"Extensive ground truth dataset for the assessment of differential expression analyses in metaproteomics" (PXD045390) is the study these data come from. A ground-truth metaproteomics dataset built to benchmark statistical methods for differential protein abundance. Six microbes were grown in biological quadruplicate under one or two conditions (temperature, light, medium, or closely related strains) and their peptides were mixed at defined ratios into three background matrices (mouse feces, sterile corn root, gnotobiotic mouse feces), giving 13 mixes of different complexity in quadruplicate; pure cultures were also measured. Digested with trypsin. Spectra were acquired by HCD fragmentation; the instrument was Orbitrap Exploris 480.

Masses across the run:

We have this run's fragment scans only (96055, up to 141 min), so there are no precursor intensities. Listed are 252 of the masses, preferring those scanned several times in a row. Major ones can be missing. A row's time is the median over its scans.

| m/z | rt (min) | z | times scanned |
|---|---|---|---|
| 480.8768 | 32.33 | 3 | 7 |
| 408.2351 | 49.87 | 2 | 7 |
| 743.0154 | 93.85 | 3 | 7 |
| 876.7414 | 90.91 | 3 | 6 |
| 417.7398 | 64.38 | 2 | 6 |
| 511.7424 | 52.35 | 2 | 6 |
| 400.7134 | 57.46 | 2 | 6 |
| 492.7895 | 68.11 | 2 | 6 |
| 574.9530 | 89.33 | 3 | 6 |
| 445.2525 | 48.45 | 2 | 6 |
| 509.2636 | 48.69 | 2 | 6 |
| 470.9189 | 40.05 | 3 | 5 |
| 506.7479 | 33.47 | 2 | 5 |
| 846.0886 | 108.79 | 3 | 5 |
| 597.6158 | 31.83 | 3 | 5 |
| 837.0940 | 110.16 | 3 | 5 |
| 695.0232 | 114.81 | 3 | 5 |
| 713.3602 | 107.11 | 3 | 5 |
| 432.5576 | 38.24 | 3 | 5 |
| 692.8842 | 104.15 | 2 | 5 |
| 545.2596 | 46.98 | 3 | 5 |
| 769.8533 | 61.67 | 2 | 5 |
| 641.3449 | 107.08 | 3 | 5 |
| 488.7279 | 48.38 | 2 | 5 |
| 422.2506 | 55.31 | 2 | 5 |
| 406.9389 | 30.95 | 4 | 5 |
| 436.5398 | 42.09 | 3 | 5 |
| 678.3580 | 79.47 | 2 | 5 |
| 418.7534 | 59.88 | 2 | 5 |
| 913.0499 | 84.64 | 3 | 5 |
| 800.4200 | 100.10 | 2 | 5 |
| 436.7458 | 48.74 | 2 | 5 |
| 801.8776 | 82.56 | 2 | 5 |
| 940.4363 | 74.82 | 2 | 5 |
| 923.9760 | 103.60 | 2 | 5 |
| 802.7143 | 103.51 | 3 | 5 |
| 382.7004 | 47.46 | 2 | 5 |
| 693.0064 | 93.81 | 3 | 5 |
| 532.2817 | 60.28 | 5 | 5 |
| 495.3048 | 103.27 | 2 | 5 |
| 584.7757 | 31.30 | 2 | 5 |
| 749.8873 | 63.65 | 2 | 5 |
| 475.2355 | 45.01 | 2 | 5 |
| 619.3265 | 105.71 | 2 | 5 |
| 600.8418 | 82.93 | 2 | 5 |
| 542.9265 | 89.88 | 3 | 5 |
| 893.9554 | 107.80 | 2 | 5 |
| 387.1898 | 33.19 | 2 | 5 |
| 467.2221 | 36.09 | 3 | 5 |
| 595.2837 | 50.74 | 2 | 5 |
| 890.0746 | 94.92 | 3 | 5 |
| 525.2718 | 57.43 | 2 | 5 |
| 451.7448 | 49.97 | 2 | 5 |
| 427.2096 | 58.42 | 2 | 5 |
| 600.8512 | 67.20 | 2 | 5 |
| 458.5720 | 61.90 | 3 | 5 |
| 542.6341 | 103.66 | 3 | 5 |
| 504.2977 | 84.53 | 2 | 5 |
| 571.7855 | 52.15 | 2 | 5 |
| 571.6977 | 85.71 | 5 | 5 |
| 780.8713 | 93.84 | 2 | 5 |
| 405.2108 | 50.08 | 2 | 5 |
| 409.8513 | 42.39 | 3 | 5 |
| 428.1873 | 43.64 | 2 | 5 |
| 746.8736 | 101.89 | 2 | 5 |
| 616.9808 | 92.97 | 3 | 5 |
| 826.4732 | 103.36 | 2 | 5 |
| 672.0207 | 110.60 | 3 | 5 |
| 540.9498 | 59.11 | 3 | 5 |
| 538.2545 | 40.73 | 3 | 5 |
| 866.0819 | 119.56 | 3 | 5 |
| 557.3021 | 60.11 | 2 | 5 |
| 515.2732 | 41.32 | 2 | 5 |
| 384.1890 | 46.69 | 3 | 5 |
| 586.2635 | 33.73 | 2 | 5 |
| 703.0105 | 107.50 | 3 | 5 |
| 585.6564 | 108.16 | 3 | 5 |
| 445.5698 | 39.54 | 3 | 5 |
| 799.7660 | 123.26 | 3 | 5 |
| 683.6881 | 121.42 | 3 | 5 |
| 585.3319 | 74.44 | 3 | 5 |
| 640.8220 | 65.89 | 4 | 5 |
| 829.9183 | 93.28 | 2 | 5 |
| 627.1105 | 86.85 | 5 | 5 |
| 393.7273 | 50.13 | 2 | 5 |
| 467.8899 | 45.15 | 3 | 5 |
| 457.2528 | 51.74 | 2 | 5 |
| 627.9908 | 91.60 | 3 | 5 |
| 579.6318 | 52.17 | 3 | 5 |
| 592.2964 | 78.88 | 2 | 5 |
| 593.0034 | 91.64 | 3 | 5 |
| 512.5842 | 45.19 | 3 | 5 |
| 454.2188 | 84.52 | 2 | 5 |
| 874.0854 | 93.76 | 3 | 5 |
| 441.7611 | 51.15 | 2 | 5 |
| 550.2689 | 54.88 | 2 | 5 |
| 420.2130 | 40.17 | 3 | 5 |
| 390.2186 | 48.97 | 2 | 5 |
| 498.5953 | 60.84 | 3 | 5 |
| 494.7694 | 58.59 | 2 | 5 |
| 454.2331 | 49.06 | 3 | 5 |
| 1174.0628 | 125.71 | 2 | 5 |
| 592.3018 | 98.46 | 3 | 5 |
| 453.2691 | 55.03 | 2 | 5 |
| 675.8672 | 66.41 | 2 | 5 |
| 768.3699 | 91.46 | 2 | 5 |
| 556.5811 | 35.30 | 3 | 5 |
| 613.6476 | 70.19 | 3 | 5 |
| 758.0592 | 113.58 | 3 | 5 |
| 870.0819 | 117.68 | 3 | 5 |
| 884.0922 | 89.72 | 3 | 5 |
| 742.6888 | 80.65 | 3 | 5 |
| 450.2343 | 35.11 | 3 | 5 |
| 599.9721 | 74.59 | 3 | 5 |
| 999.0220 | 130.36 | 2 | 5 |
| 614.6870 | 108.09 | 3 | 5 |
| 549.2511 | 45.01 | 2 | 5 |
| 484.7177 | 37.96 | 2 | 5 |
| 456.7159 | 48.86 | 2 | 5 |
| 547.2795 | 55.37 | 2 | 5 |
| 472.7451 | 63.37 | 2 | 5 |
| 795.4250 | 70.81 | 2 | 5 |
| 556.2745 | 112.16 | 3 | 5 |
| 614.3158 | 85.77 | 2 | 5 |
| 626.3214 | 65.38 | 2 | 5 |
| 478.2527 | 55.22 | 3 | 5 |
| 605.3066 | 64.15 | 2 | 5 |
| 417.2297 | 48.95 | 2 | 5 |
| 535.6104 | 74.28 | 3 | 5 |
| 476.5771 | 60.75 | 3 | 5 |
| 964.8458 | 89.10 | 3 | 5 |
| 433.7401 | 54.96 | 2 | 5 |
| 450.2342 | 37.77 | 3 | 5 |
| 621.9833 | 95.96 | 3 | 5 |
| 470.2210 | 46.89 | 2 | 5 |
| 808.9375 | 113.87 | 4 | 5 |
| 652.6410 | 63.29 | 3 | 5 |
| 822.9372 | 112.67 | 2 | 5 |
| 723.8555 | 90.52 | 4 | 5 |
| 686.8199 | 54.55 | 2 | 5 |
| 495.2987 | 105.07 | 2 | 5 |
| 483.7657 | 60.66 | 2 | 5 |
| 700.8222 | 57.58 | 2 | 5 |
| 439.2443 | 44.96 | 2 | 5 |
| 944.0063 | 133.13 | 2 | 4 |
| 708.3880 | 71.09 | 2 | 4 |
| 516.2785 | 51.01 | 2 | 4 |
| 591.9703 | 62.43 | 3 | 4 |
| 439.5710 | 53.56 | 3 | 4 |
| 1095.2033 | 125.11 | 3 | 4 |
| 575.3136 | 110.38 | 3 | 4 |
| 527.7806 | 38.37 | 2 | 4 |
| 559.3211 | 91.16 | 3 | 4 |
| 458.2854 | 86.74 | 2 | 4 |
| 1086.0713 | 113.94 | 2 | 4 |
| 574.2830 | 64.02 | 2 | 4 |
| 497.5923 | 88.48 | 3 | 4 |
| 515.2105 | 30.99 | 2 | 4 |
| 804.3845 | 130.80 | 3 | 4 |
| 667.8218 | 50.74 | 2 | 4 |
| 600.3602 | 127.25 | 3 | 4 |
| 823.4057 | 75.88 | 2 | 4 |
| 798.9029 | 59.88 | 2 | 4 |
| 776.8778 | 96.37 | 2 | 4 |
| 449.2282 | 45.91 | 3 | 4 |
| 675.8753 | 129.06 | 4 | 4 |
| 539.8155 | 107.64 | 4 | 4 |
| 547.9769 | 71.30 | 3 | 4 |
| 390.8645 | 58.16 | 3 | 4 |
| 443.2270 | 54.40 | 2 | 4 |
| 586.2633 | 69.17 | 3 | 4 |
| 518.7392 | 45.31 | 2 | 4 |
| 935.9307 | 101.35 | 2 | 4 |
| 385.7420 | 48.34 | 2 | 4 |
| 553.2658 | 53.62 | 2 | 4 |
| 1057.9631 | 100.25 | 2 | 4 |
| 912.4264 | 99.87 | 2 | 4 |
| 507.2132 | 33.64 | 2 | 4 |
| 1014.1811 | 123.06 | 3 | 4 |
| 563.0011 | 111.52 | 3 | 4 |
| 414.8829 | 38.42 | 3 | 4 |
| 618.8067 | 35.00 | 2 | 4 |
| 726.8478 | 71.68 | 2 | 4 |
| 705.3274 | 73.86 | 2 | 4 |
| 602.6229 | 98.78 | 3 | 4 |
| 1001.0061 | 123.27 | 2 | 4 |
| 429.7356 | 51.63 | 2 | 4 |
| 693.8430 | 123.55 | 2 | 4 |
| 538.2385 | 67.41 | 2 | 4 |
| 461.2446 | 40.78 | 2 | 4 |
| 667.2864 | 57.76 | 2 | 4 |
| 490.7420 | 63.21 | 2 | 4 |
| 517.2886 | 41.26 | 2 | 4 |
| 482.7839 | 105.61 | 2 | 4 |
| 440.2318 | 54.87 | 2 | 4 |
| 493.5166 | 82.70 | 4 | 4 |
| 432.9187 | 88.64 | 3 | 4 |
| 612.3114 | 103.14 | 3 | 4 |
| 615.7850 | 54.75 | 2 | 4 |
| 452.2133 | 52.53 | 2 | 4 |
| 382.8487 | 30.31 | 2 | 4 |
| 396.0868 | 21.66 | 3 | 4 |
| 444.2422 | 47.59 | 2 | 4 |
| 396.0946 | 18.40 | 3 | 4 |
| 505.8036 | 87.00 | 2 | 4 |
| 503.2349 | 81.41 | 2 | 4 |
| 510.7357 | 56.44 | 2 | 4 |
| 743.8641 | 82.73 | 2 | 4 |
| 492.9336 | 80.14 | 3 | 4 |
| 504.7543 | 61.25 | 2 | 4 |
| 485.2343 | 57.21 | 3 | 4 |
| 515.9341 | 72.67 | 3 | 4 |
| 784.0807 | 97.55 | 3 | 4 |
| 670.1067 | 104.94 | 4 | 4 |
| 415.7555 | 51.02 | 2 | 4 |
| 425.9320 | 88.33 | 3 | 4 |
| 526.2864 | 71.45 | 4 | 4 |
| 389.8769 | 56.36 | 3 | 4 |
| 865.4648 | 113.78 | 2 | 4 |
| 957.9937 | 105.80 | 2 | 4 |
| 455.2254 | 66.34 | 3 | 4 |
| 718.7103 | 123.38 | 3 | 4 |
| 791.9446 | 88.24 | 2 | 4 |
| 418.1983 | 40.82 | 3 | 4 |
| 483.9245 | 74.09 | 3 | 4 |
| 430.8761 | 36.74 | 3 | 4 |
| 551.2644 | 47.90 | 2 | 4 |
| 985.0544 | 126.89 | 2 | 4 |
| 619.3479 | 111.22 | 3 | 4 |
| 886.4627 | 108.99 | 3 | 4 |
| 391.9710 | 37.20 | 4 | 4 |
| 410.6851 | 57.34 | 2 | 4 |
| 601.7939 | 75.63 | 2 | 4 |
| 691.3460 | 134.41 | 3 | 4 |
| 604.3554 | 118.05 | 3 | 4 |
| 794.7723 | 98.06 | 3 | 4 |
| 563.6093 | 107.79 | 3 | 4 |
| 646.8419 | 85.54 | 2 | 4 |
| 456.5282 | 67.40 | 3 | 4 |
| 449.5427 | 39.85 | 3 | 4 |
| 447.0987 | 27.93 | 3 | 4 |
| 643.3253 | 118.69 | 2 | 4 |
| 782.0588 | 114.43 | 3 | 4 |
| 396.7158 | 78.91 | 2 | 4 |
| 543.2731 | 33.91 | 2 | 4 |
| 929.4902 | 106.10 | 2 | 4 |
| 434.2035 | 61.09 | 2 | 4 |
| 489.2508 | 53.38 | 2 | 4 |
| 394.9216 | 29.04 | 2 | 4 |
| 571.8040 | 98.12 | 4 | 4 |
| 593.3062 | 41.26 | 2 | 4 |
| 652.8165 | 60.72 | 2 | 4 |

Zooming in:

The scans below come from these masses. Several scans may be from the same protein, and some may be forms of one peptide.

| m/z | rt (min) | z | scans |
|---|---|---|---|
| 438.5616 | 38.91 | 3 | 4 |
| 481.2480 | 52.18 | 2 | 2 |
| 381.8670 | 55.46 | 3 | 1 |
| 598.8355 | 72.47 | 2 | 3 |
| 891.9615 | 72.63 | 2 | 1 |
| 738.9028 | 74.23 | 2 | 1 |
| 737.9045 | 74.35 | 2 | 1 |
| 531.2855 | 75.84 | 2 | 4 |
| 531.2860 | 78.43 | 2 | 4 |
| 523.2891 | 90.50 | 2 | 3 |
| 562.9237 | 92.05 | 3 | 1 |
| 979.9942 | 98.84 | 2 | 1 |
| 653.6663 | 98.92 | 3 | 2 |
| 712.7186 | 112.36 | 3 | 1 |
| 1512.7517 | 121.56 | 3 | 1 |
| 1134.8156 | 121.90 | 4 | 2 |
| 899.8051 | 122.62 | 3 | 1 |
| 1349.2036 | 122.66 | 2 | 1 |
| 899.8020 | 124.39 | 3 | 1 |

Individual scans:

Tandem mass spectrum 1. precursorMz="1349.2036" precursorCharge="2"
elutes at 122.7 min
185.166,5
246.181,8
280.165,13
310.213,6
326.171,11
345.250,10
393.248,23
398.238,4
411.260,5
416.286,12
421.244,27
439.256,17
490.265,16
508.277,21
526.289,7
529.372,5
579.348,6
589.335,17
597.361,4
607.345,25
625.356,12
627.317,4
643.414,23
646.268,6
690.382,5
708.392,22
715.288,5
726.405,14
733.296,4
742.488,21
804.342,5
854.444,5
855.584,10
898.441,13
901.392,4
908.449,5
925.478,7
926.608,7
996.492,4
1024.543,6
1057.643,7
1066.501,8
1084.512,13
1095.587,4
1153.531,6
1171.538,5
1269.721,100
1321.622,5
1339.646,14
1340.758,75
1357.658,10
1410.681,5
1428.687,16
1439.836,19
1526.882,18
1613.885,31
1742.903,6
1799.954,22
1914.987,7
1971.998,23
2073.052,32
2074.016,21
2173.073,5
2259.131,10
Best match: EPVISVTGDGESSVAPDMAIVNLAVVK - near certain
Source protein: Outer membrane protein related to bp26 antigen of Brucella (RL3382, Q1MDV7, Rhizobium johnstonii)
Fragment annotation: 246.181 -> y2, 345.250 -> y3, 416.286 -> y4, 529.372 -> y5, 643.414 -> y6, 742.488 -> y7, 926.608 -> y9, 1057.643 -> y10, 1269.721 -> y12, 1340.758 -> y13, 1439.836 -> y14, 1526.882 -> y15, 1613.885 -> y16, 1799.954 -> y18, 1914.987 -> y19, 1971.998 -> y20, 2073.052 -> y21, 2259.131 -> y23, 326.171 -> b3, 439.256 -> b4, 526.289 -> b5, 625.356 -> b6, 726.405 -> b7, 898.441 -> b9, 1084.512 -> b11, 1171.538 -> b12, 1357.658 -> b14, 1428.687 -> b15, 421.244 -> b4-H2O, 508.277 -> b5-H2O, 607.345 -> b6-H2O, 708.392 -> b7-H2O, 1066.501 -> b11-H2O, 1153.531 -> b12-H2O, 1339.646 -> b14-H2O, 1410.681 -> b15-H2O, 411.260 -> a4, 597.361 -> a6, 310.213 -> internal PVI, 398.238 -> internal AIVN, 627.317 -> internal PDMAIV

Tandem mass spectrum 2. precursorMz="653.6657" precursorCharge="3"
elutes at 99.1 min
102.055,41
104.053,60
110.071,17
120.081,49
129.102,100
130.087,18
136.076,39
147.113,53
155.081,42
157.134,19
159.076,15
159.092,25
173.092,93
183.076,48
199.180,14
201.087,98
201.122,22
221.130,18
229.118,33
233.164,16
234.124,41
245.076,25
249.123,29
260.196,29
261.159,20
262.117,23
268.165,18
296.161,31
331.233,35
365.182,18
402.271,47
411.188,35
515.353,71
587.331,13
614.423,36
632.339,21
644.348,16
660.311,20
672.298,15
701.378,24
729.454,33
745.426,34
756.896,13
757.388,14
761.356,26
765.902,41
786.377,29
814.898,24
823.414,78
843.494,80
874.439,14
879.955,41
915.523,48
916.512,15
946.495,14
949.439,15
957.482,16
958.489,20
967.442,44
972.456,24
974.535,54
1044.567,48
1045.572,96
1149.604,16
Best match: EALDENNKAMNDVLAALK - near certain
Source protein: Outer membrane protein related to bp26 antigen of Brucella (RL3382, Q1MDV7, Rhizobium johnstonii)
Fragment annotation: 147.113 -> y1, 260.196 -> y2, 331.233 -> y3, 402.271 -> y4, 515.353 -> y5, 614.423 -> y6, 729.454 -> y7, 843.494 -> y8, 974.535 -> y9, 1045.572 -> y10, 587.331 -> y11^2, 701.378 -> y13^2, 765.902 -> y14^2, 823.414 -> y15^2, 879.955 -> y16^2, 201.087 -> b2, 129.102 -> y1-H2O, 130.087 -> y1-NH3, 756.896 -> y14-H2O^2, 757.388 -> y14-NH3^2, 183.076 -> b2-H2O, 296.161 -> b3-H2O, 411.188 -> b4-H2O, 967.442 -> b9-H2O, 102.055 -> a1, 173.092 -> a2, 201.122 -> internal LD-CO, 229.118 -> internal LD, 245.076 -> internal DE, 104.053 -> imm M

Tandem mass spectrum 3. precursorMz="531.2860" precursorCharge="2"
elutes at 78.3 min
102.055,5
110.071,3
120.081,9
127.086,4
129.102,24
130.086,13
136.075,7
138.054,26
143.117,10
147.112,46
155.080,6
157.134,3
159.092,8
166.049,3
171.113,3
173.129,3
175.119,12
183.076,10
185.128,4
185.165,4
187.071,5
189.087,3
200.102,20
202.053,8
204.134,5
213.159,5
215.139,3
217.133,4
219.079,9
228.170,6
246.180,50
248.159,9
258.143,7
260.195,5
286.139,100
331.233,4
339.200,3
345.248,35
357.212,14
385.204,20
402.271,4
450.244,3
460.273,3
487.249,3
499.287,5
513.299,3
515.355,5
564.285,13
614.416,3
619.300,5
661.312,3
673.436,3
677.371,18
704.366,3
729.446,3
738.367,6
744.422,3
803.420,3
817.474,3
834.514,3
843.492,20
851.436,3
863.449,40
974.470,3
Relative to scan 2, the neutral mass is about 897.42 Da lighter. Shared peaks include that scan's y1, y2, y3, y4, y5, y6, y7 and y8.
Best match: AM[+15.9949]NDVLAALK - near certain
Source protein: Outer membrane protein related to bp26 antigen of Brucella (RL3382, Q1MDV7, Rhizobium johnstonii)
Fragment annotation: 147.112 -> y1, 260.195 -> y2, 331.233 -> y3, 402.271 -> y4, 515.355 -> y5, 614.416 -> y6, 729.446 -> y7, 843.492 -> y8, 219.079 -> b2, 129.102 -> y1-H2O, 130.086 -> y1-NH3, 487.249 -> y9-NH3^2, 155.080 -> b2-CH4SO, 499.287 -> prec-CH4SO^2

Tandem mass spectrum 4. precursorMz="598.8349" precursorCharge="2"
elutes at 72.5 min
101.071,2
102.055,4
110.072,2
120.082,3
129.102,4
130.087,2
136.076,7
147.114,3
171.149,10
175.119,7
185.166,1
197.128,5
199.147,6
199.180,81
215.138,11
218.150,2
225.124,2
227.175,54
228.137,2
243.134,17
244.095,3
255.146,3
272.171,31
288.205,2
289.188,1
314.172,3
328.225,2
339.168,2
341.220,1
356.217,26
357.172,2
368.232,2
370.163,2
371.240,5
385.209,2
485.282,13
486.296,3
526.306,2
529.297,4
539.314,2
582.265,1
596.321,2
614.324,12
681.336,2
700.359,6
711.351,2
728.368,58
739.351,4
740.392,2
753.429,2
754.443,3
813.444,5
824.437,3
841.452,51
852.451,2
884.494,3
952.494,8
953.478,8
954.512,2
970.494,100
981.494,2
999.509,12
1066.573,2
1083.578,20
Best match: ILEINENVPR - toss-up; or IIEINENVPR - toss-up
The I/L forms fit the peaks equally well.
Source protein: Outer membrane protein related to bp26 antigen of Brucella (RL3382, Q1MDV7, Rhizobium johnstonii)
Fragment annotation, taking the likeliest candidate: 175.119 -> y1, 272.171 -> y2, 371.240 -> y3, 485.282 -> y4, 614.324 -> y5, 728.368 -> y6, 841.452 -> y7, 970.494 -> y8, 1083.578 -> y9, 227.175 -> b2, 356.217 -> b3, 255.146 -> y2-NH3, 199.180 -> a2, 328.225 -> a3, 197.128 -> internal VP, 215.138 -> internal LE-CO, 225.124 -> internal LE-H2O, 243.134 -> internal LE, 244.095 -> internal NE, 102.055 -> imm E

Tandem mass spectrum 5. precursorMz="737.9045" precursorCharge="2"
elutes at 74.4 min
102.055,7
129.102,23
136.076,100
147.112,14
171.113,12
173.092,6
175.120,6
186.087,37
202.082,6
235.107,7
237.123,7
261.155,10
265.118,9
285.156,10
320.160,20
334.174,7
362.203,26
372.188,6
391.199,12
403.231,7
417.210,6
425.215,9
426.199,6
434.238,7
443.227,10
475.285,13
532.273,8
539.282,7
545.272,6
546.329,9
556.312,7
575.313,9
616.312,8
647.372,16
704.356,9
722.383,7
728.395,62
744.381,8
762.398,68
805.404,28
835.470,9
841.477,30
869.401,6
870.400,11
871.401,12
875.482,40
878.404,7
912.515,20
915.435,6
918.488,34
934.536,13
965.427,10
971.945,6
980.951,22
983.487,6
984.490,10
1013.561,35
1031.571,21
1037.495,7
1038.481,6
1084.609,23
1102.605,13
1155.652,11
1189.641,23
Best match: GVYAATALPVEGAQK - very likely; or ANVSAIITETGAAGAK via the M+1 peak - long shot
More than one peptide fits the precursor and some of the fragments.
Source protein: Peptidase (RL0230, Q1MMT3, Rhizobium johnstonii)
Fragment annotation, taking the likeliest candidate: 147.112 -> y1, 403.231 -> y4, 532.273 -> y5, 728.395 -> y7, 841.477 -> y8, 912.515 -> y9, 1013.561 -> y10, 1084.609 -> y11, 320.160 -> b3, 391.199 -> b4, 545.272 -> b6-H2O, 616.312 -> b7-H2O, 129.102 -> a2, 102.055 -> imm E, 136.076 -> imm Y
Likely interfering peptide: LGYTASVNAHKGDTNTESNLIDTAITNK [z=4] - 171.113 -> b2, 261.155 -> y2, 334.174 -> b3, 362.203 -> y3, 475.285 -> y4, 546.329 -> y5, 647.372 -> y6, 762.398 -> y7, 875.482 -> y8, 1102.605 -> y10, 1189.641 -> y11

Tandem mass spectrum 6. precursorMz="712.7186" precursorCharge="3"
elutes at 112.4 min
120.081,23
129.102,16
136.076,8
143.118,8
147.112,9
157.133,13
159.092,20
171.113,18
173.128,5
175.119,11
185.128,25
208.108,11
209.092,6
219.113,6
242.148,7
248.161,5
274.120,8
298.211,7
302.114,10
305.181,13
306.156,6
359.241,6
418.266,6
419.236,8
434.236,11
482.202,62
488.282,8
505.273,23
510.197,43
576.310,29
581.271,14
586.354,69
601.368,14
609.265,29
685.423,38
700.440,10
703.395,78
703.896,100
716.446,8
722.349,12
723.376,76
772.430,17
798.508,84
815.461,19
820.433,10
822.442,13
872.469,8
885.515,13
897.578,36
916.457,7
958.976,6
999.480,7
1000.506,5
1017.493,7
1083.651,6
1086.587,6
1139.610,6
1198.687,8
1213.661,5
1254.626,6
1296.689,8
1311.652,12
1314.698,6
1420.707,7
Best match: ALLPAHLPLDGDTVFAASTAR - near certain
Source protein: Peptidase (RL0230, Q1MMT3, Rhizobium johnstonii)
Fragment annotation: 175.119 -> y1, 434.236 -> y4, 505.273 -> y5, 576.310 -> y6, 723.376 -> y7, 822.442 -> y8, 1420.707 -> y14, 185.128 -> b2, 298.211 -> b3, 716.446 -> b7, 1213.661 -> b12, 1314.698 -> b13, 1296.689 -> b13-H2O, 157.133 -> a2, 306.156 -> internal PAH, 120.081 -> imm F

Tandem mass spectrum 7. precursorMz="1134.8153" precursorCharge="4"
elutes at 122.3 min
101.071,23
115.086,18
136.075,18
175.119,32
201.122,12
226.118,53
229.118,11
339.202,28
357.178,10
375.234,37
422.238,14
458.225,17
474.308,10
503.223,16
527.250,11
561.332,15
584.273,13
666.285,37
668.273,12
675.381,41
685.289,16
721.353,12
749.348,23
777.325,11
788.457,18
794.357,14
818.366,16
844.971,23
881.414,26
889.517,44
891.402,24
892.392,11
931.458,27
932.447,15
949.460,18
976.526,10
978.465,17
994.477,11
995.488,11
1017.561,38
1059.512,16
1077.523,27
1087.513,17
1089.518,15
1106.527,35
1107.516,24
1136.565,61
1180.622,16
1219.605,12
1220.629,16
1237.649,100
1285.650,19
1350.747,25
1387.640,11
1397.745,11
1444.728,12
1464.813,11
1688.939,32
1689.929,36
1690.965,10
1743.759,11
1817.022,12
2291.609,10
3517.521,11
Best match: DLQTSGFSIQPQYNYPQPVDGQQQQPQLIGYQTINSVTVR - near certain
Source protein: Outer membrane protein related to bp26 antigen of Brucella (RL3382, Q1MDV7, Rhizobium johnstonii)
Fragment annotation: 175.119 -> y1, 375.234 -> y3, 474.308 -> y4, 561.332 -> y5, 675.381 -> y6, 788.457 -> y7, 889.517 -> y8, 1017.561 -> y9, 1180.622 -> y10, 1237.649 -> y11, 1350.747 -> y12, 1688.939 -> y15, 844.971 -> y15^2, 1817.022 -> y16, 1397.745 -> y25^2, 229.118 -> b2, 357.178 -> b3, 458.225 -> b4, 749.348 -> b7, 949.460 -> b9, 1077.523 -> b10, 1220.629 -> y11-NH3, 527.250 -> b5-H2O, 584.273 -> b6-H2O, 818.366 -> b8-H2O, 931.458 -> b9-H2O, 932.447 -> b9-NH3, 1059.512 -> b10-H2O, 201.122 -> a2, 721.353 -> a7, 226.118 -> internal QP, 339.202 -> internal IQP, 422.238 -> internal PQPV, 503.223 -> internal PQYN, 666.285 -> internal PQYNY, 101.071 -> imm Q, 136.075 -> imm Y, 1689.929 -> y15+i

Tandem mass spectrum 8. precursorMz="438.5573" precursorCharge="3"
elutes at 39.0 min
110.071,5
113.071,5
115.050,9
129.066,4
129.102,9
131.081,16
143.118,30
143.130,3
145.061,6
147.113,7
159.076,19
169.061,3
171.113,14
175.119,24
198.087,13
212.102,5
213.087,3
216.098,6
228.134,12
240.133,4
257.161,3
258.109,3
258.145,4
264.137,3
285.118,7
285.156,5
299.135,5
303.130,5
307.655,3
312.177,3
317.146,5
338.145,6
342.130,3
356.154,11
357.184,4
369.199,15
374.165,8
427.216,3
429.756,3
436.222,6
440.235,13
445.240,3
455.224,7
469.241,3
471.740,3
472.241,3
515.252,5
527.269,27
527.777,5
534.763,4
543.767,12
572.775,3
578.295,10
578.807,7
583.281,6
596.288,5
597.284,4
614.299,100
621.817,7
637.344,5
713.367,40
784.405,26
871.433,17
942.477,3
Best match: GGLGSASAVSSAGHR - near certain
Source protein: Peptidase (RL0230, Q1MMT3, Rhizobium johnstonii)
Fragment annotation: 175.119 -> y1, 312.177 -> y2, 369.199 -> y3, 440.235 -> y4, 527.269 -> y5, 264.137 -> y5^2, 614.299 -> y6, 307.655 -> y6^2, 713.367 -> y7, 357.184 -> y7^2, 784.405 -> y8, 871.433 -> y9, 436.222 -> y9^2, 942.477 -> y10, 471.740 -> y10^2, 515.252 -> y11^2, 543.767 -> y12^2, 115.050 -> b2, 228.134 -> b3, 285.156 -> b4, 596.288 -> y6-H2O, 427.216 -> y9-H2O^2, 534.763 -> y12-H2O^2, 583.281 -> b8-H2O, 257.161 -> a4, 129.066 -> internal AG, 131.081 -> internal SA-CO, 143.118 -> internal GL-CO, 145.061 -> internal GS, 159.076 -> internal SA, 171.113 -> internal GL, 198.087 -> internal GSA-H2O, 216.098 -> internal GSA, 240.133 -> internal LGS-H2O, 258.145 -> internal LGS, 303.130 -> internal GSAS, 317.146 -> internal SASA, 110.071 -> imm H, 472.241 -> y10^2+i

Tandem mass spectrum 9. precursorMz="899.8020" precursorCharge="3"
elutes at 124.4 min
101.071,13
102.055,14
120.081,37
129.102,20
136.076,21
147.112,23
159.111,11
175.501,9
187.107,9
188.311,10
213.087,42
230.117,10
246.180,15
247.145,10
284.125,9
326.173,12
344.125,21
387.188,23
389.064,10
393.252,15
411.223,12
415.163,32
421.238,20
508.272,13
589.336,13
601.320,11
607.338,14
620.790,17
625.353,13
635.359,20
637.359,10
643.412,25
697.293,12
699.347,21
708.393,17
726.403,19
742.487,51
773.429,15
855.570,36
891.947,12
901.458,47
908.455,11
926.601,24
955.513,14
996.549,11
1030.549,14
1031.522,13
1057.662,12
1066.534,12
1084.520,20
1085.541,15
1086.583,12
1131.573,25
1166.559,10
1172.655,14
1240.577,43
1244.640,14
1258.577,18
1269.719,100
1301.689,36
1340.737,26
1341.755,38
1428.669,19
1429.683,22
Same neutral mass as scan 1, in a different charge state, but 2 min later. Shared peaks include that scan's b15, y2, y6, y7, y9, y10, y12 and y13.
Best match: EPVISVTGDGESSVAPDMAIVNLAVVK - near certain
Source protein: Outer membrane protein related to bp26 antigen of Brucella (RL3382, Q1MDV7, Rhizobium johnstonii)
Fragment annotation: 147.112 -> y1, 246.180 -> y2, 643.412 -> y6, 742.487 -> y7, 855.570 -> y8, 926.601 -> y9, 1057.662 -> y10, 1172.655 -> y11, 1269.719 -> y12, 635.359 -> y12^2, 1340.737 -> y13, 1086.583 -> y22^2, 326.173 -> b3, 625.353 -> b6, 726.403 -> b7, 1084.520 -> b11, 1258.577 -> b13, 1428.669 -> b15, 129.102 -> y1-H2O, 421.238 -> b4-H2O, 508.272 -> b5-H2O, 607.338 -> b6-H2O, 708.393 -> b7-H2O, 1240.577 -> b13-H2O, 102.055 -> a1, 159.111 -> internal SV-CO, 187.107 -> internal SV, 213.087 -> internal PD, 284.125 -> internal APD, 344.125 -> internal PDM, 415.163 -> internal APDM, 1429.683 -> b15+i

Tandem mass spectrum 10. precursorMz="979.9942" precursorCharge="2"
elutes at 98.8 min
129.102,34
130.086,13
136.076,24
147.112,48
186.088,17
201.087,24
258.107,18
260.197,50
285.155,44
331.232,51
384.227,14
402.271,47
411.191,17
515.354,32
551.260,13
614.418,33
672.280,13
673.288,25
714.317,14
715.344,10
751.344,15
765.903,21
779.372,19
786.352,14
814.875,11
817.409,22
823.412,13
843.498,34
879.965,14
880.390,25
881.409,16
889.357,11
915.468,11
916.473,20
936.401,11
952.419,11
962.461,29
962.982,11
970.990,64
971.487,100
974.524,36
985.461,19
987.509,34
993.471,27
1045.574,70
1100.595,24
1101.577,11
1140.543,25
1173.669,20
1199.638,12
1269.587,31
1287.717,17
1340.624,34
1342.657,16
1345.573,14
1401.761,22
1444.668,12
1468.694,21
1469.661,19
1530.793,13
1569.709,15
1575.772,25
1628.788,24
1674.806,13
The same neutral mass as scan 2, in a different charge state and at about the same time. Shared peaks include scan 2's y5, y6, y8, y9, y10, y14^2, y15^2 and y16^2.
Best match: EALDENNKAMNDVLAALK - near certain
Source protein: Outer membrane protein related to bp26 antigen of Brucella (RL3382, Q1MDV7, Rhizobium johnstonii)
Fragment annotation: 147.112 -> y1, 260.197 -> y2, 331.232 -> y3, 402.271 -> y4, 515.354 -> y5, 614.418 -> y6, 843.498 -> y8, 974.524 -> y9, 1045.574 -> y10, 1173.669 -> y11, 1287.717 -> y12, 1401.761 -> y13, 1530.793 -> y14, 765.903 -> y14^2, 823.412 -> y15^2, 879.965 -> y16^2, 915.468 -> y17^2, 201.087 -> b2, 672.280 -> b6, 985.461 -> b9, 1345.573 -> b12, 673.288 -> b12^2, 779.372 -> b14^2, 1628.788 -> b15, 814.875 -> b15^2, 129.102 -> y1-H2O, 130.086 -> y1-NH3, 411.191 -> b4-H2O, 714.317 -> b13-NH3^2, 970.990 -> prec-H2O^2, 971.487 -> prec-NH3^2

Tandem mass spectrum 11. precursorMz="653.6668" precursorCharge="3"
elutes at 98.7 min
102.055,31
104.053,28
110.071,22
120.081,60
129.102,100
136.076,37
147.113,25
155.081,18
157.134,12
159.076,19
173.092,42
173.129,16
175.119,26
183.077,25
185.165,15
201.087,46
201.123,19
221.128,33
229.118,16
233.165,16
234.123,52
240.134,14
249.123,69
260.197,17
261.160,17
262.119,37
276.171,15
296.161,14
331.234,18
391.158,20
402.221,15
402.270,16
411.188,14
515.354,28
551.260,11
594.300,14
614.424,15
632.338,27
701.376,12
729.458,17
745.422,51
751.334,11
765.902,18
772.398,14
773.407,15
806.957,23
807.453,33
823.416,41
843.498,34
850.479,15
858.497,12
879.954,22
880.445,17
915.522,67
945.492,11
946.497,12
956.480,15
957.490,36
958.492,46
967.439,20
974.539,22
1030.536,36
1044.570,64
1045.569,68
Same precursor as scan 2 and at about the same time. The peaks in common include that scan's y7, y8, y9, y10, y13^2, y14^2, y15^2 and y16^2.
Best match: EALDENNKAMNDVLAALK - near certain
Source protein: Outer membrane protein related to bp26 antigen of Brucella (RL3382, Q1MDV7, Rhizobium johnstonii)
Fragment annotation: 147.113 -> y1, 260.197 -> y2, 331.234 -> y3, 402.270 -> y4, 515.354 -> y5, 614.424 -> y6, 729.458 -> y7, 843.498 -> y8, 974.539 -> y9, 1045.569 -> y10, 701.376 -> y13^2, 765.902 -> y14^2, 823.416 -> y15^2, 879.954 -> y16^2, 201.087 -> b2, 129.102 -> y1-H2O, 183.077 -> b2-H2O, 296.161 -> b3-H2O, 411.188 -> b4-H2O, 967.439 -> b9-H2O, 102.055 -> a1, 173.092 -> a2, 104.053 -> imm M
Likely interfering peptide: NFEGIITNLER [z=2] - 175.119 -> y1, 262.119 -> b2, 391.158 -> b3, 632.338 -> y5, 745.422 -> y6, 915.522 -> y8, 1044.570 -> y9

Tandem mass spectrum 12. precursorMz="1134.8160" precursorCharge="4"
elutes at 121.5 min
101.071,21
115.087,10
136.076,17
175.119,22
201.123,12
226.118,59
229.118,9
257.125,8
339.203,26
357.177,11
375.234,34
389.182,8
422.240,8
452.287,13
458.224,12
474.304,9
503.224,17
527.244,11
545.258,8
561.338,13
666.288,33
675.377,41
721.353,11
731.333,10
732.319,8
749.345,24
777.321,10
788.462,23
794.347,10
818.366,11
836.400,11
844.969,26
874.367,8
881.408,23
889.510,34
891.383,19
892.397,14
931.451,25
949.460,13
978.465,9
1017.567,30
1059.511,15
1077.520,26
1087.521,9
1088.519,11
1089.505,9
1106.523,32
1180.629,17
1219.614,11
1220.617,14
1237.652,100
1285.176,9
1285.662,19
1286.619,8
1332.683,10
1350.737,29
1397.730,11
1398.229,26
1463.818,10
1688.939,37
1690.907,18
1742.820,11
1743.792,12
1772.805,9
The same precursor as scan 7. The peaks in common include scan 7's y8, y9, y10, y11, y12, y15, y15^2 and y25^2.
Best match: DLQTSGFSIQPQYNYPQPVDGQQQQPQLIGYQTINSVTVR - near certain
Source protein: Outer membrane protein related to bp26 antigen of Brucella (RL3382, Q1MDV7, Rhizobium johnstonii)
Fragment annotation: 175.119 -> y1, 375.234 -> y3, 474.304 -> y4, 561.338 -> y5, 675.377 -> y6, 788.462 -> y7, 889.510 -> y8, 1017.567 -> y9, 1180.629 -> y10, 1237.652 -> y11, 1350.737 -> y12, 1463.818 -> y13, 1688.939 -> y15, 844.969 -> y15^2, 1285.176 -> y23^2, 1397.730 -> y25^2, 229.118 -> b2, 357.177 -> b3, 458.224 -> b4, 545.258 -> b5, 749.345 -> b7, 949.460 -> b9, 1077.520 -> b10, 1220.617 -> y11-NH3, 527.244 -> b5-H2O, 731.333 -> b7-H2O, 732.319 -> b7-NH3, 818.366 -> b8-H2O, 931.451 -> b9-H2O, 1059.511 -> b10-H2O, 201.123 -> a2, 721.353 -> a7, 226.118 -> internal QP, 257.125 -> internal QQ, 339.203 -> internal IQP, 389.182 -> internal PQY, 422.240 -> internal PQPV, 452.287 -> internal PQLI, 503.224 -> internal PQYN, 666.288 -> internal PQYNY, 101.071 -> imm Q, 136.076 -> imm Y, 1398.229 -> y25^2+i

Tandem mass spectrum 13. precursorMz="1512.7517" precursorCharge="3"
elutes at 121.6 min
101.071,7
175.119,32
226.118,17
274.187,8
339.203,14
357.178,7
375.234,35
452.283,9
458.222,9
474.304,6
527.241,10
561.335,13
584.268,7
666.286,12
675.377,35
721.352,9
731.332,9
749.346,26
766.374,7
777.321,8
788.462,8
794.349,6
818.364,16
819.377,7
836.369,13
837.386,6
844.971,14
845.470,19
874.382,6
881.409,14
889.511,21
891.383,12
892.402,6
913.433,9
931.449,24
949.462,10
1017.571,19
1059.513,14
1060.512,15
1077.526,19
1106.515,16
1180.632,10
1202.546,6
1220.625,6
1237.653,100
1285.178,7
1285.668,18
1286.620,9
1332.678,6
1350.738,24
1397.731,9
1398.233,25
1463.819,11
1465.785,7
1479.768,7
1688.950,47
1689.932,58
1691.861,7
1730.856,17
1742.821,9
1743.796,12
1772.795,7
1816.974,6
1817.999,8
Same neutral mass as scan 7, in a different charge state. The peaks in common include scan 7's y8, y9, y10, y11, y12, y15, y15^2 and y25^2.
Best match: DLQTSGFSIQPQYNYPQPVDGQQQQPQLIGYQTINSVTVR - near certain
Source protein: Outer membrane protein related to bp26 antigen of Brucella (RL3382, Q1MDV7, Rhizobium johnstonii)
Fragment annotation: 175.119 -> y1, 274.187 -> y2, 375.234 -> y3, 474.304 -> y4, 561.335 -> y5, 675.377 -> y6, 788.462 -> y7, 889.511 -> y8, 1017.571 -> y9, 1180.632 -> y10, 1237.653 -> y11, 1350.738 -> y12, 1463.819 -> y13, 1688.950 -> y15, 844.971 -> y15^2, 1816.974 -> y16, 1285.178 -> y23^2, 1397.731 -> y25^2, 357.178 -> b3, 458.222 -> b4, 749.346 -> b7, 836.369 -> b8, 949.462 -> b9, 1077.526 -> b10, 1742.821 -> b15, 1220.625 -> y11-NH3, 527.241 -> b5-H2O, 584.268 -> b6-H2O, 731.332 -> b7-H2O, 818.364 -> b8-H2O, 931.449 -> b9-H2O, 1059.513 -> b10-H2O, 721.352 -> a7, 226.118 -> internal QP, 339.203 -> internal IQP, 666.286 -> internal PQYNY, 101.071 -> imm Q, 845.470 -> y15^2+i, 1060.512 -> b10-H2O+i, 1398.233 -> y25^2+i

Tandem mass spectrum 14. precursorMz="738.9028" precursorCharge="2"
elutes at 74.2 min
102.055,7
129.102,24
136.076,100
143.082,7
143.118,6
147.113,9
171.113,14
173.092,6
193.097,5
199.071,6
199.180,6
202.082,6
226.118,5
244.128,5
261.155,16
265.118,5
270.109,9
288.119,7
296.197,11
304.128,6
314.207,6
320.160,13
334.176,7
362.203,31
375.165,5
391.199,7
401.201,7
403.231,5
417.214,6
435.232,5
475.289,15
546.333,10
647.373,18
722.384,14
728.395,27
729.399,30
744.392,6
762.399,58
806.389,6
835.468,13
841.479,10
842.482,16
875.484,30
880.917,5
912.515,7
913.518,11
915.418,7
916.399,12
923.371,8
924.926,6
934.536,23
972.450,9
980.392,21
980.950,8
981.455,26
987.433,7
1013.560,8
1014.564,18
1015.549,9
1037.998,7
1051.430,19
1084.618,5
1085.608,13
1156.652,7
Best match: GVYAATALPVEGAQK via the M+2 peak - near certain
Source protein: Peptidase (RL0230, Q1MMT3, Rhizobium johnstonii)
Fragment annotation: 147.113 -> y1, 403.231 -> y4, 728.395 -> y7, 841.479 -> y8, 912.515 -> y9, 1013.560 -> y10, 320.160 -> b3, 391.199 -> b4, 129.102 -> a2, 226.118 -> internal AAT-H2O, 244.128 -> internal AAT, 334.176 -> internal VYA, 102.055 -> imm E, 136.076 -> imm Y, 729.399 -> y7+i, 842.482 -> y8+i, 913.518 -> y9+i, 1014.564 -> y10+i

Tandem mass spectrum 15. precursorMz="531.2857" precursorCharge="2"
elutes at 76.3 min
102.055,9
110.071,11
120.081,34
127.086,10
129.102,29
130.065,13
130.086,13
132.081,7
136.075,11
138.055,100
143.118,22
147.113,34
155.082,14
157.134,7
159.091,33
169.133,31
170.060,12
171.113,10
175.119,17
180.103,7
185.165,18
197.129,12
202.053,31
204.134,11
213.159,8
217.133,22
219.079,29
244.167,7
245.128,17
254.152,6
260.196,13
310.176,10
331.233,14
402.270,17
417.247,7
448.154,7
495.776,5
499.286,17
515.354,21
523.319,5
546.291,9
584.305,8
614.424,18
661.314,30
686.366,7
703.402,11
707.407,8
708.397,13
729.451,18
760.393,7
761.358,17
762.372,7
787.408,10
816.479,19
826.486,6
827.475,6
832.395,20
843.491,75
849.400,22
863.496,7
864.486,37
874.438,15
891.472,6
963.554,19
Same precursor as scan 3, but 2 min earlier. Recurring here: scan 3's y1, y2, y3, y4, y5, y6, y7 and y8.
Best match: AM[+15.9949]NDVLAALK - near certain
Source protein: Outer membrane protein related to bp26 antigen of Brucella (RL3382, Q1MDV7, Rhizobium johnstonii)
Fragment annotation: 147.113 -> y1, 260.196 -> y2, 331.233 -> y3, 402.270 -> y4, 515.354 -> y5, 614.424 -> y6, 729.451 -> y7, 843.491 -> y8, 219.079 -> b2, 448.154 -> b4, 129.102 -> y1-H2O, 130.086 -> y1-NH3, 155.082 -> b2-CH4SO, 499.286 -> prec-CH4SO^2

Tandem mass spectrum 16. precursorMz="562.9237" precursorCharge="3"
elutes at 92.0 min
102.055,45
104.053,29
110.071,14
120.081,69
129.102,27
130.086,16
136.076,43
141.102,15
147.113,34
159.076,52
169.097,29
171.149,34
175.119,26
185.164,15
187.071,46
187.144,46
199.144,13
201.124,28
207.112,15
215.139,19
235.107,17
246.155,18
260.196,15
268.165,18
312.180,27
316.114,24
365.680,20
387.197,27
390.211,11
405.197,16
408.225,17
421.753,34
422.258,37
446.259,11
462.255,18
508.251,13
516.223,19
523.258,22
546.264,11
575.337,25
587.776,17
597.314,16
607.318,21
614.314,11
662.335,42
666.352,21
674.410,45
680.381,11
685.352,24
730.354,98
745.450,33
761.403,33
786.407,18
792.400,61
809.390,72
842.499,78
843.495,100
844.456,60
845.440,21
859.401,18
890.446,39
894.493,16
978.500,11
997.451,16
Best match: DAEFGGLGMPDVADHR - very likely
Source protein: Peptidase (RL0230, Q1MMT3, Rhizobium johnstonii)
Fragment annotation: 175.119 -> y1, 312.180 -> y2, 597.314 -> y5, 809.390 -> y7, 405.197 -> y7^2, 997.451 -> y9, 187.071 -> b2, 316.114 -> b3, 159.076 -> a2, 102.055 -> imm E, 104.053 -> imm M, 110.071 -> imm H, 120.081 -> imm F
Likely interfering peptide: VVSAEQAIEVSEADLK [z=3] - 147.113 -> y1, 199.144 -> b2, 260.196 -> y2, 446.259 -> y4, 614.314 -> b6, 662.335 -> y6, 685.352 -> b7, 761.403 -> y7, 890.446 -> y8

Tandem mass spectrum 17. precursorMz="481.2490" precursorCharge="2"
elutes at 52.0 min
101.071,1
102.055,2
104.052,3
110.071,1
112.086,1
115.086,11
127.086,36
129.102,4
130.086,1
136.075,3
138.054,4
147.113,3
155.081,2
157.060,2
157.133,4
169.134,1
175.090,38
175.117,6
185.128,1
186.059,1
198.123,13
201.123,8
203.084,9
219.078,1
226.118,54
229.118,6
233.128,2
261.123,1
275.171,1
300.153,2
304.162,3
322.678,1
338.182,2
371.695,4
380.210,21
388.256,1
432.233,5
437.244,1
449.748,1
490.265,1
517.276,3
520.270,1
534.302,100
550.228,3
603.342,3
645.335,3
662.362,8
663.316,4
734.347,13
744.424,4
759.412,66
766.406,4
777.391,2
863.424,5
Best match: AMPQPVYR - near certain
Source protein: Outer membrane protein related to bp26 antigen of Brucella (RL3382, Q1MDV7, Rhizobium johnstonii)
Fragment annotation: 175.117 -> y1, 338.182 -> y2, 437.244 -> y3, 534.302 -> y4, 662.362 -> y5, 759.412 -> y6, 380.210 -> y6^2, 203.084 -> b2, 517.276 -> y4-NH3, 645.335 -> y5-NH3, 371.695 -> y6-NH3^2, 175.090 -> a2, 198.123 -> internal PQ-CO, 226.118 -> internal PQ, 101.071 -> imm Q, 104.052 -> imm M, 112.086 -> imm R-NH3, 136.075 -> imm Y

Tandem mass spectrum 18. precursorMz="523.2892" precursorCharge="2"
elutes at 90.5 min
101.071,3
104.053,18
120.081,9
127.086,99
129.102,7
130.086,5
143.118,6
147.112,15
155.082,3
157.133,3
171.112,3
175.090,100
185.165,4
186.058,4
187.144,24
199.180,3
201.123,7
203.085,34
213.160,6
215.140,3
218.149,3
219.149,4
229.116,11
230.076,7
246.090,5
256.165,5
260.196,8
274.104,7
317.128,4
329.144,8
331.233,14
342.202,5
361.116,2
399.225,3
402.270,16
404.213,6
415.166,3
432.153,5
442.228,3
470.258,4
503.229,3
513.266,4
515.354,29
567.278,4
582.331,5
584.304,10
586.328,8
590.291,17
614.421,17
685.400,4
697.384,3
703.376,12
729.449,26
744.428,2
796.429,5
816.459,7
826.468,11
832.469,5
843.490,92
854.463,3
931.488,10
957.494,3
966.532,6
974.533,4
Relative to scan 15, the neutral mass is about 15.99 Da lighter. Shared peaks include scan 15's y1, y2, y3, y4, y5, y6, y7 and y8. Shifted by that mass: that scan's b2 to 203.085, b4 to 432.153.
Best match: AMNDVLAALK - near certain
Source protein: Outer membrane protein related to bp26 antigen of Brucella (RL3382, Q1MDV7, Rhizobium johnstonii)
Fragment annotation: 147.112 -> y1, 260.196 -> y2, 331.233 -> y3, 402.270 -> y4, 515.354 -> y5, 614.421 -> y6, 729.449 -> y7, 843.490 -> y8, 974.533 -> y9, 203.085 -> b2, 317.128 -> b3, 432.153 -> b4, 129.102 -> y1-H2O, 130.086 -> y1-NH3, 826.468 -> y8-NH3, 175.090 -> a2, 185.165 -> internal VL-CO, 213.160 -> internal VL, 230.076 -> internal ND, 246.090 -> internal MN, 256.165 -> internal LAA, 329.144 -> internal NDV, 361.116 -> internal MND, 399.225 -> internal DVLA, 442.228 -> internal NDVL, 104.053 -> imm M

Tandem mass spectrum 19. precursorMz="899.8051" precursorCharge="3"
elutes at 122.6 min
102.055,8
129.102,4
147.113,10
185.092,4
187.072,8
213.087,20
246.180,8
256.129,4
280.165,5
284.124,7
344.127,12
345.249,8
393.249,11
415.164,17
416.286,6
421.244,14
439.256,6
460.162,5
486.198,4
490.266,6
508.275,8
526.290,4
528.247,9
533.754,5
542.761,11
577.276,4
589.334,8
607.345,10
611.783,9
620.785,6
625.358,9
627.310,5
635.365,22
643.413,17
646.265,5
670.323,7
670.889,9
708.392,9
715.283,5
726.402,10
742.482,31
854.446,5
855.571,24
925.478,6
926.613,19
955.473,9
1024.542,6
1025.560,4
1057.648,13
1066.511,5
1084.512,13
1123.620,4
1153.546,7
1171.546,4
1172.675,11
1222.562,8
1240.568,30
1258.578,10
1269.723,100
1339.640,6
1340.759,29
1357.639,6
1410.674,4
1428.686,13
Same neutral mass as scan 1, in a different charge state and at about the same time. Shared peaks include that scan's y2, y3, y4, y6, y7, y10, y12 and y13.
Best match: EPVISVTGDGESSVAPDMAIVNLAVVK - near certain
Source protein: Outer membrane protein related to bp26 antigen of Brucella (RL3382, Q1MDV7, Rhizobium johnstonii)
Fragment annotation: 147.113 -> y1, 246.180 -> y2, 345.249 -> y3, 416.286 -> y4, 643.413 -> y6, 742.482 -> y7, 855.571 -> y8, 1057.648 -> y10, 1172.675 -> y11, 1269.723 -> y12, 635.365 -> y12^2, 1340.759 -> y13, 670.889 -> y13^2, 439.256 -> b4, 526.290 -> b5, 625.358 -> b6, 726.402 -> b7, 955.473 -> b10, 1084.512 -> b11, 1171.546 -> b12, 1258.578 -> b13, 1357.639 -> b14, 1428.686 -> b15, 129.102 -> y1-H2O, 421.244 -> b4-H2O, 508.275 -> b5-H2O, 607.345 -> b6-H2O, 708.392 -> b7-H2O, 1066.511 -> b11-H2O, 1153.546 -> b12-H2O, 1240.568 -> b13-H2O, 1339.640 -> b14-H2O, 1410.674 -> b15-H2O, 102.055 -> a1, 185.092 -> internal PD-CO, 187.072 -> internal GE, 213.087 -> internal PD, 284.124 -> internal APD, 344.127 -> internal PDM, 415.164 -> internal APDM, 528.247 -> internal PDMAI

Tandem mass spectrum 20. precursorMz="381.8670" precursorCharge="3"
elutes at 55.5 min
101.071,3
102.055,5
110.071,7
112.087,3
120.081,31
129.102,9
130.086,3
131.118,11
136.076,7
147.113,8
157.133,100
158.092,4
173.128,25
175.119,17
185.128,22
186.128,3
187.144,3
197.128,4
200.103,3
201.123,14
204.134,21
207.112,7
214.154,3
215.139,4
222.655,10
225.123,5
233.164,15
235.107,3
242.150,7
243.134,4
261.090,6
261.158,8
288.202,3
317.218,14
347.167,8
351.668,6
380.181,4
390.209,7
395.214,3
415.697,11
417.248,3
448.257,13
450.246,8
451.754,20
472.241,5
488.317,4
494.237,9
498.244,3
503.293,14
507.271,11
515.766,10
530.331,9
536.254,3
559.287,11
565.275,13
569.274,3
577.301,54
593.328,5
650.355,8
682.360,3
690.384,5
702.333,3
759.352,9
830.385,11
Best match: LSLAGHDGFAR - near certain
Source protein: Peptidase (RL0230, Q1MMT3, Rhizobium johnstonii)
Fragment annotation: 175.119 -> y1, 450.246 -> y4, 565.275 -> y5, 702.333 -> y6, 351.668 -> y6^2, 759.352 -> y7, 380.181 -> y7^2, 830.385 -> y8, 415.697 -> y8^2, 472.241 -> y9^2, 201.123 -> b2, 158.092 -> y1-NH3, 173.128 -> a2, 242.150 -> internal LAG, 110.071 -> imm H, 112.087 -> imm R-NH3, 120.081 -> imm F

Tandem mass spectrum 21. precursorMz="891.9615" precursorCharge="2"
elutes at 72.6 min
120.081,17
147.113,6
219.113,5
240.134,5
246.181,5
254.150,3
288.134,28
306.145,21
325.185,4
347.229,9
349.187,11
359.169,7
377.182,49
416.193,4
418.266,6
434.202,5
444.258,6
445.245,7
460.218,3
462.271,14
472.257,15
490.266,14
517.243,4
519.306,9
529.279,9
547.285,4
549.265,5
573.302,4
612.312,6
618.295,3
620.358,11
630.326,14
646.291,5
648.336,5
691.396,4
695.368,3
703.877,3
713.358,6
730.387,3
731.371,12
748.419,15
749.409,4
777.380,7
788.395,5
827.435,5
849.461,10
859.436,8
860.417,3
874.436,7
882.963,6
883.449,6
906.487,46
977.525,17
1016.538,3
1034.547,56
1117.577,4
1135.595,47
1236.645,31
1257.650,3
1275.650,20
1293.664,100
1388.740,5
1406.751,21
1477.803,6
Best match: GTFALGTTGAGTGATTATVK - near certain
Source protein: Peptidase (RL0230, Q1MMT3, Rhizobium johnstonii)
Fragment annotation: 147.113 -> y1, 246.181 -> y2, 347.229 -> y3, 418.266 -> y4, 620.358 -> y6, 691.396 -> y7, 748.419 -> y8, 849.461 -> y9, 906.487 -> y10, 977.525 -> y11, 1034.547 -> y12, 1135.595 -> y13, 1236.645 -> y14, 1293.664 -> y15, 1406.751 -> y16, 703.877 -> y16^2, 306.145 -> b3, 377.182 -> b4, 490.266 -> b5, 547.285 -> b6, 648.336 -> b7, 1016.538 -> y12-H2O, 1117.577 -> y13-H2O, 1275.650 -> y15-H2O, 1388.740 -> y16-H2O, 695.368 -> y16-NH3^2, 730.387 -> y17-H2O^2, 288.134 -> b3-H2O, 359.169 -> b4-H2O, 472.257 -> b5-H2O, 529.279 -> b6-H2O, 630.326 -> b7-H2O, 731.371 -> b8-H2O, 788.395 -> b9-H2O, 859.436 -> b10-H2O, 349.187 -> a4, 462.271 -> a5, 882.963 -> prec-H2O^2, 883.449 -> prec-NH3^2, 219.113 -> internal FA, 120.081 -> imm F

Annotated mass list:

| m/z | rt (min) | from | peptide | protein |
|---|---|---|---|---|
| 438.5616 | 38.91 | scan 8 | GGLGSASAVSSAGHR | Peptidase (Q1MMT3) |
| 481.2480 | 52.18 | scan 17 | AMPQPVYR | Outer membrane protein related to bp26 antigen of Brucella (Q1MDV7) |
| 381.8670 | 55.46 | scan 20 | LSLAGHDGFAR | Peptidase (Q1MMT3) |
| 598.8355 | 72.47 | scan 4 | ILEINENVPR (I or L uncertain) | Outer membrane protein related to bp26 antigen of Brucella (Q1MDV7) |
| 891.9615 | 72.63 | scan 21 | GTFALGTTGAGTGATTATVK | Peptidase (Q1MMT3) |
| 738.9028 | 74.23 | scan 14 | GVYAATALPVEGAQK via the M+2 peak | Peptidase (Q1MMT3) |
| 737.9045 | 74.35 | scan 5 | GVYAATALPVEGAQK | Peptidase (Q1MMT3) |
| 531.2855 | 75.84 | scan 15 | AM[+15.9949]NDVLAALK | Outer membrane protein related to bp26 antigen of Brucella (Q1MDV7) |
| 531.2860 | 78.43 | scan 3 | AM[+15.9949]NDVLAALK | Outer membrane protein related to bp26 antigen of Brucella (Q1MDV7) |
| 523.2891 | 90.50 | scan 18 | AMNDVLAALK | Outer membrane protein related to bp26 antigen of Brucella (Q1MDV7) |
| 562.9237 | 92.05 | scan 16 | DAEFGGLGMPDVADHR | Peptidase (Q1MMT3) |
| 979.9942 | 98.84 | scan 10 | EALDENNKAMNDVLAALK | Outer membrane protein related to bp26 antigen of Brucella (Q1MDV7) |
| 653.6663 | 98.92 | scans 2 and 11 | EALDENNKAMNDVLAALK | Outer membrane protein related to bp26 antigen of Brucella (Q1MDV7) |
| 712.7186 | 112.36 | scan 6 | ALLPAHLPLDGDTVFAASTAR | Peptidase (Q1MMT3) |
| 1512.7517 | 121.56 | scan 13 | DLQTSGFSIQPQYNYPQPVDGQQQQPQLIGYQTINSVTVR | Outer membrane protein related to bp26 antigen of Brucella (Q1MDV7) |
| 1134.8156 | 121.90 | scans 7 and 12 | DLQTSGFSIQPQYNYPQPVDGQQQQPQLIGYQTINSVTVR | Outer membrane protein related to bp26 antigen of Brucella (Q1MDV7) |
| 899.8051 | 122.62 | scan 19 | EPVISVTGDGESSVAPDMAIVNLAVVK | Outer membrane protein related to bp26 antigen of Brucella (Q1MDV7) |
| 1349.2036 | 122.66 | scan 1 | EPVISVTGDGESSVAPDMAIVNLAVVK | Outer membrane protein related to bp26 antigen of Brucella (Q1MDV7) |
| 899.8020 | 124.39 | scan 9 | EPVISVTGDGESSVAPDMAIVNLAVVK | Outer membrane protein related to bp26 antigen of Brucella (Q1MDV7) |

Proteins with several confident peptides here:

- Scans 1, 2, 3, 4, 7, 9, 10, 11, 12, 13, 15, 17, 18 and 19: 6 peptides of Outer membrane protein related to bp26 antigen of Brucella (RL3382, Q1MDV7, Rhizobium johnstonii). These scans cover residues 34-60, 67-84, 92-131 and 196-213 of its 246 residues.
- Scans 5, 6, 8, 14, 16, 20 and 21: 6 peptides of Peptidase (RL0230, Q1MMT3, Rhizobium johnstonii). These scans cover residues 141-175, 204-219, 249-280 and 307-321 of its 331 residues.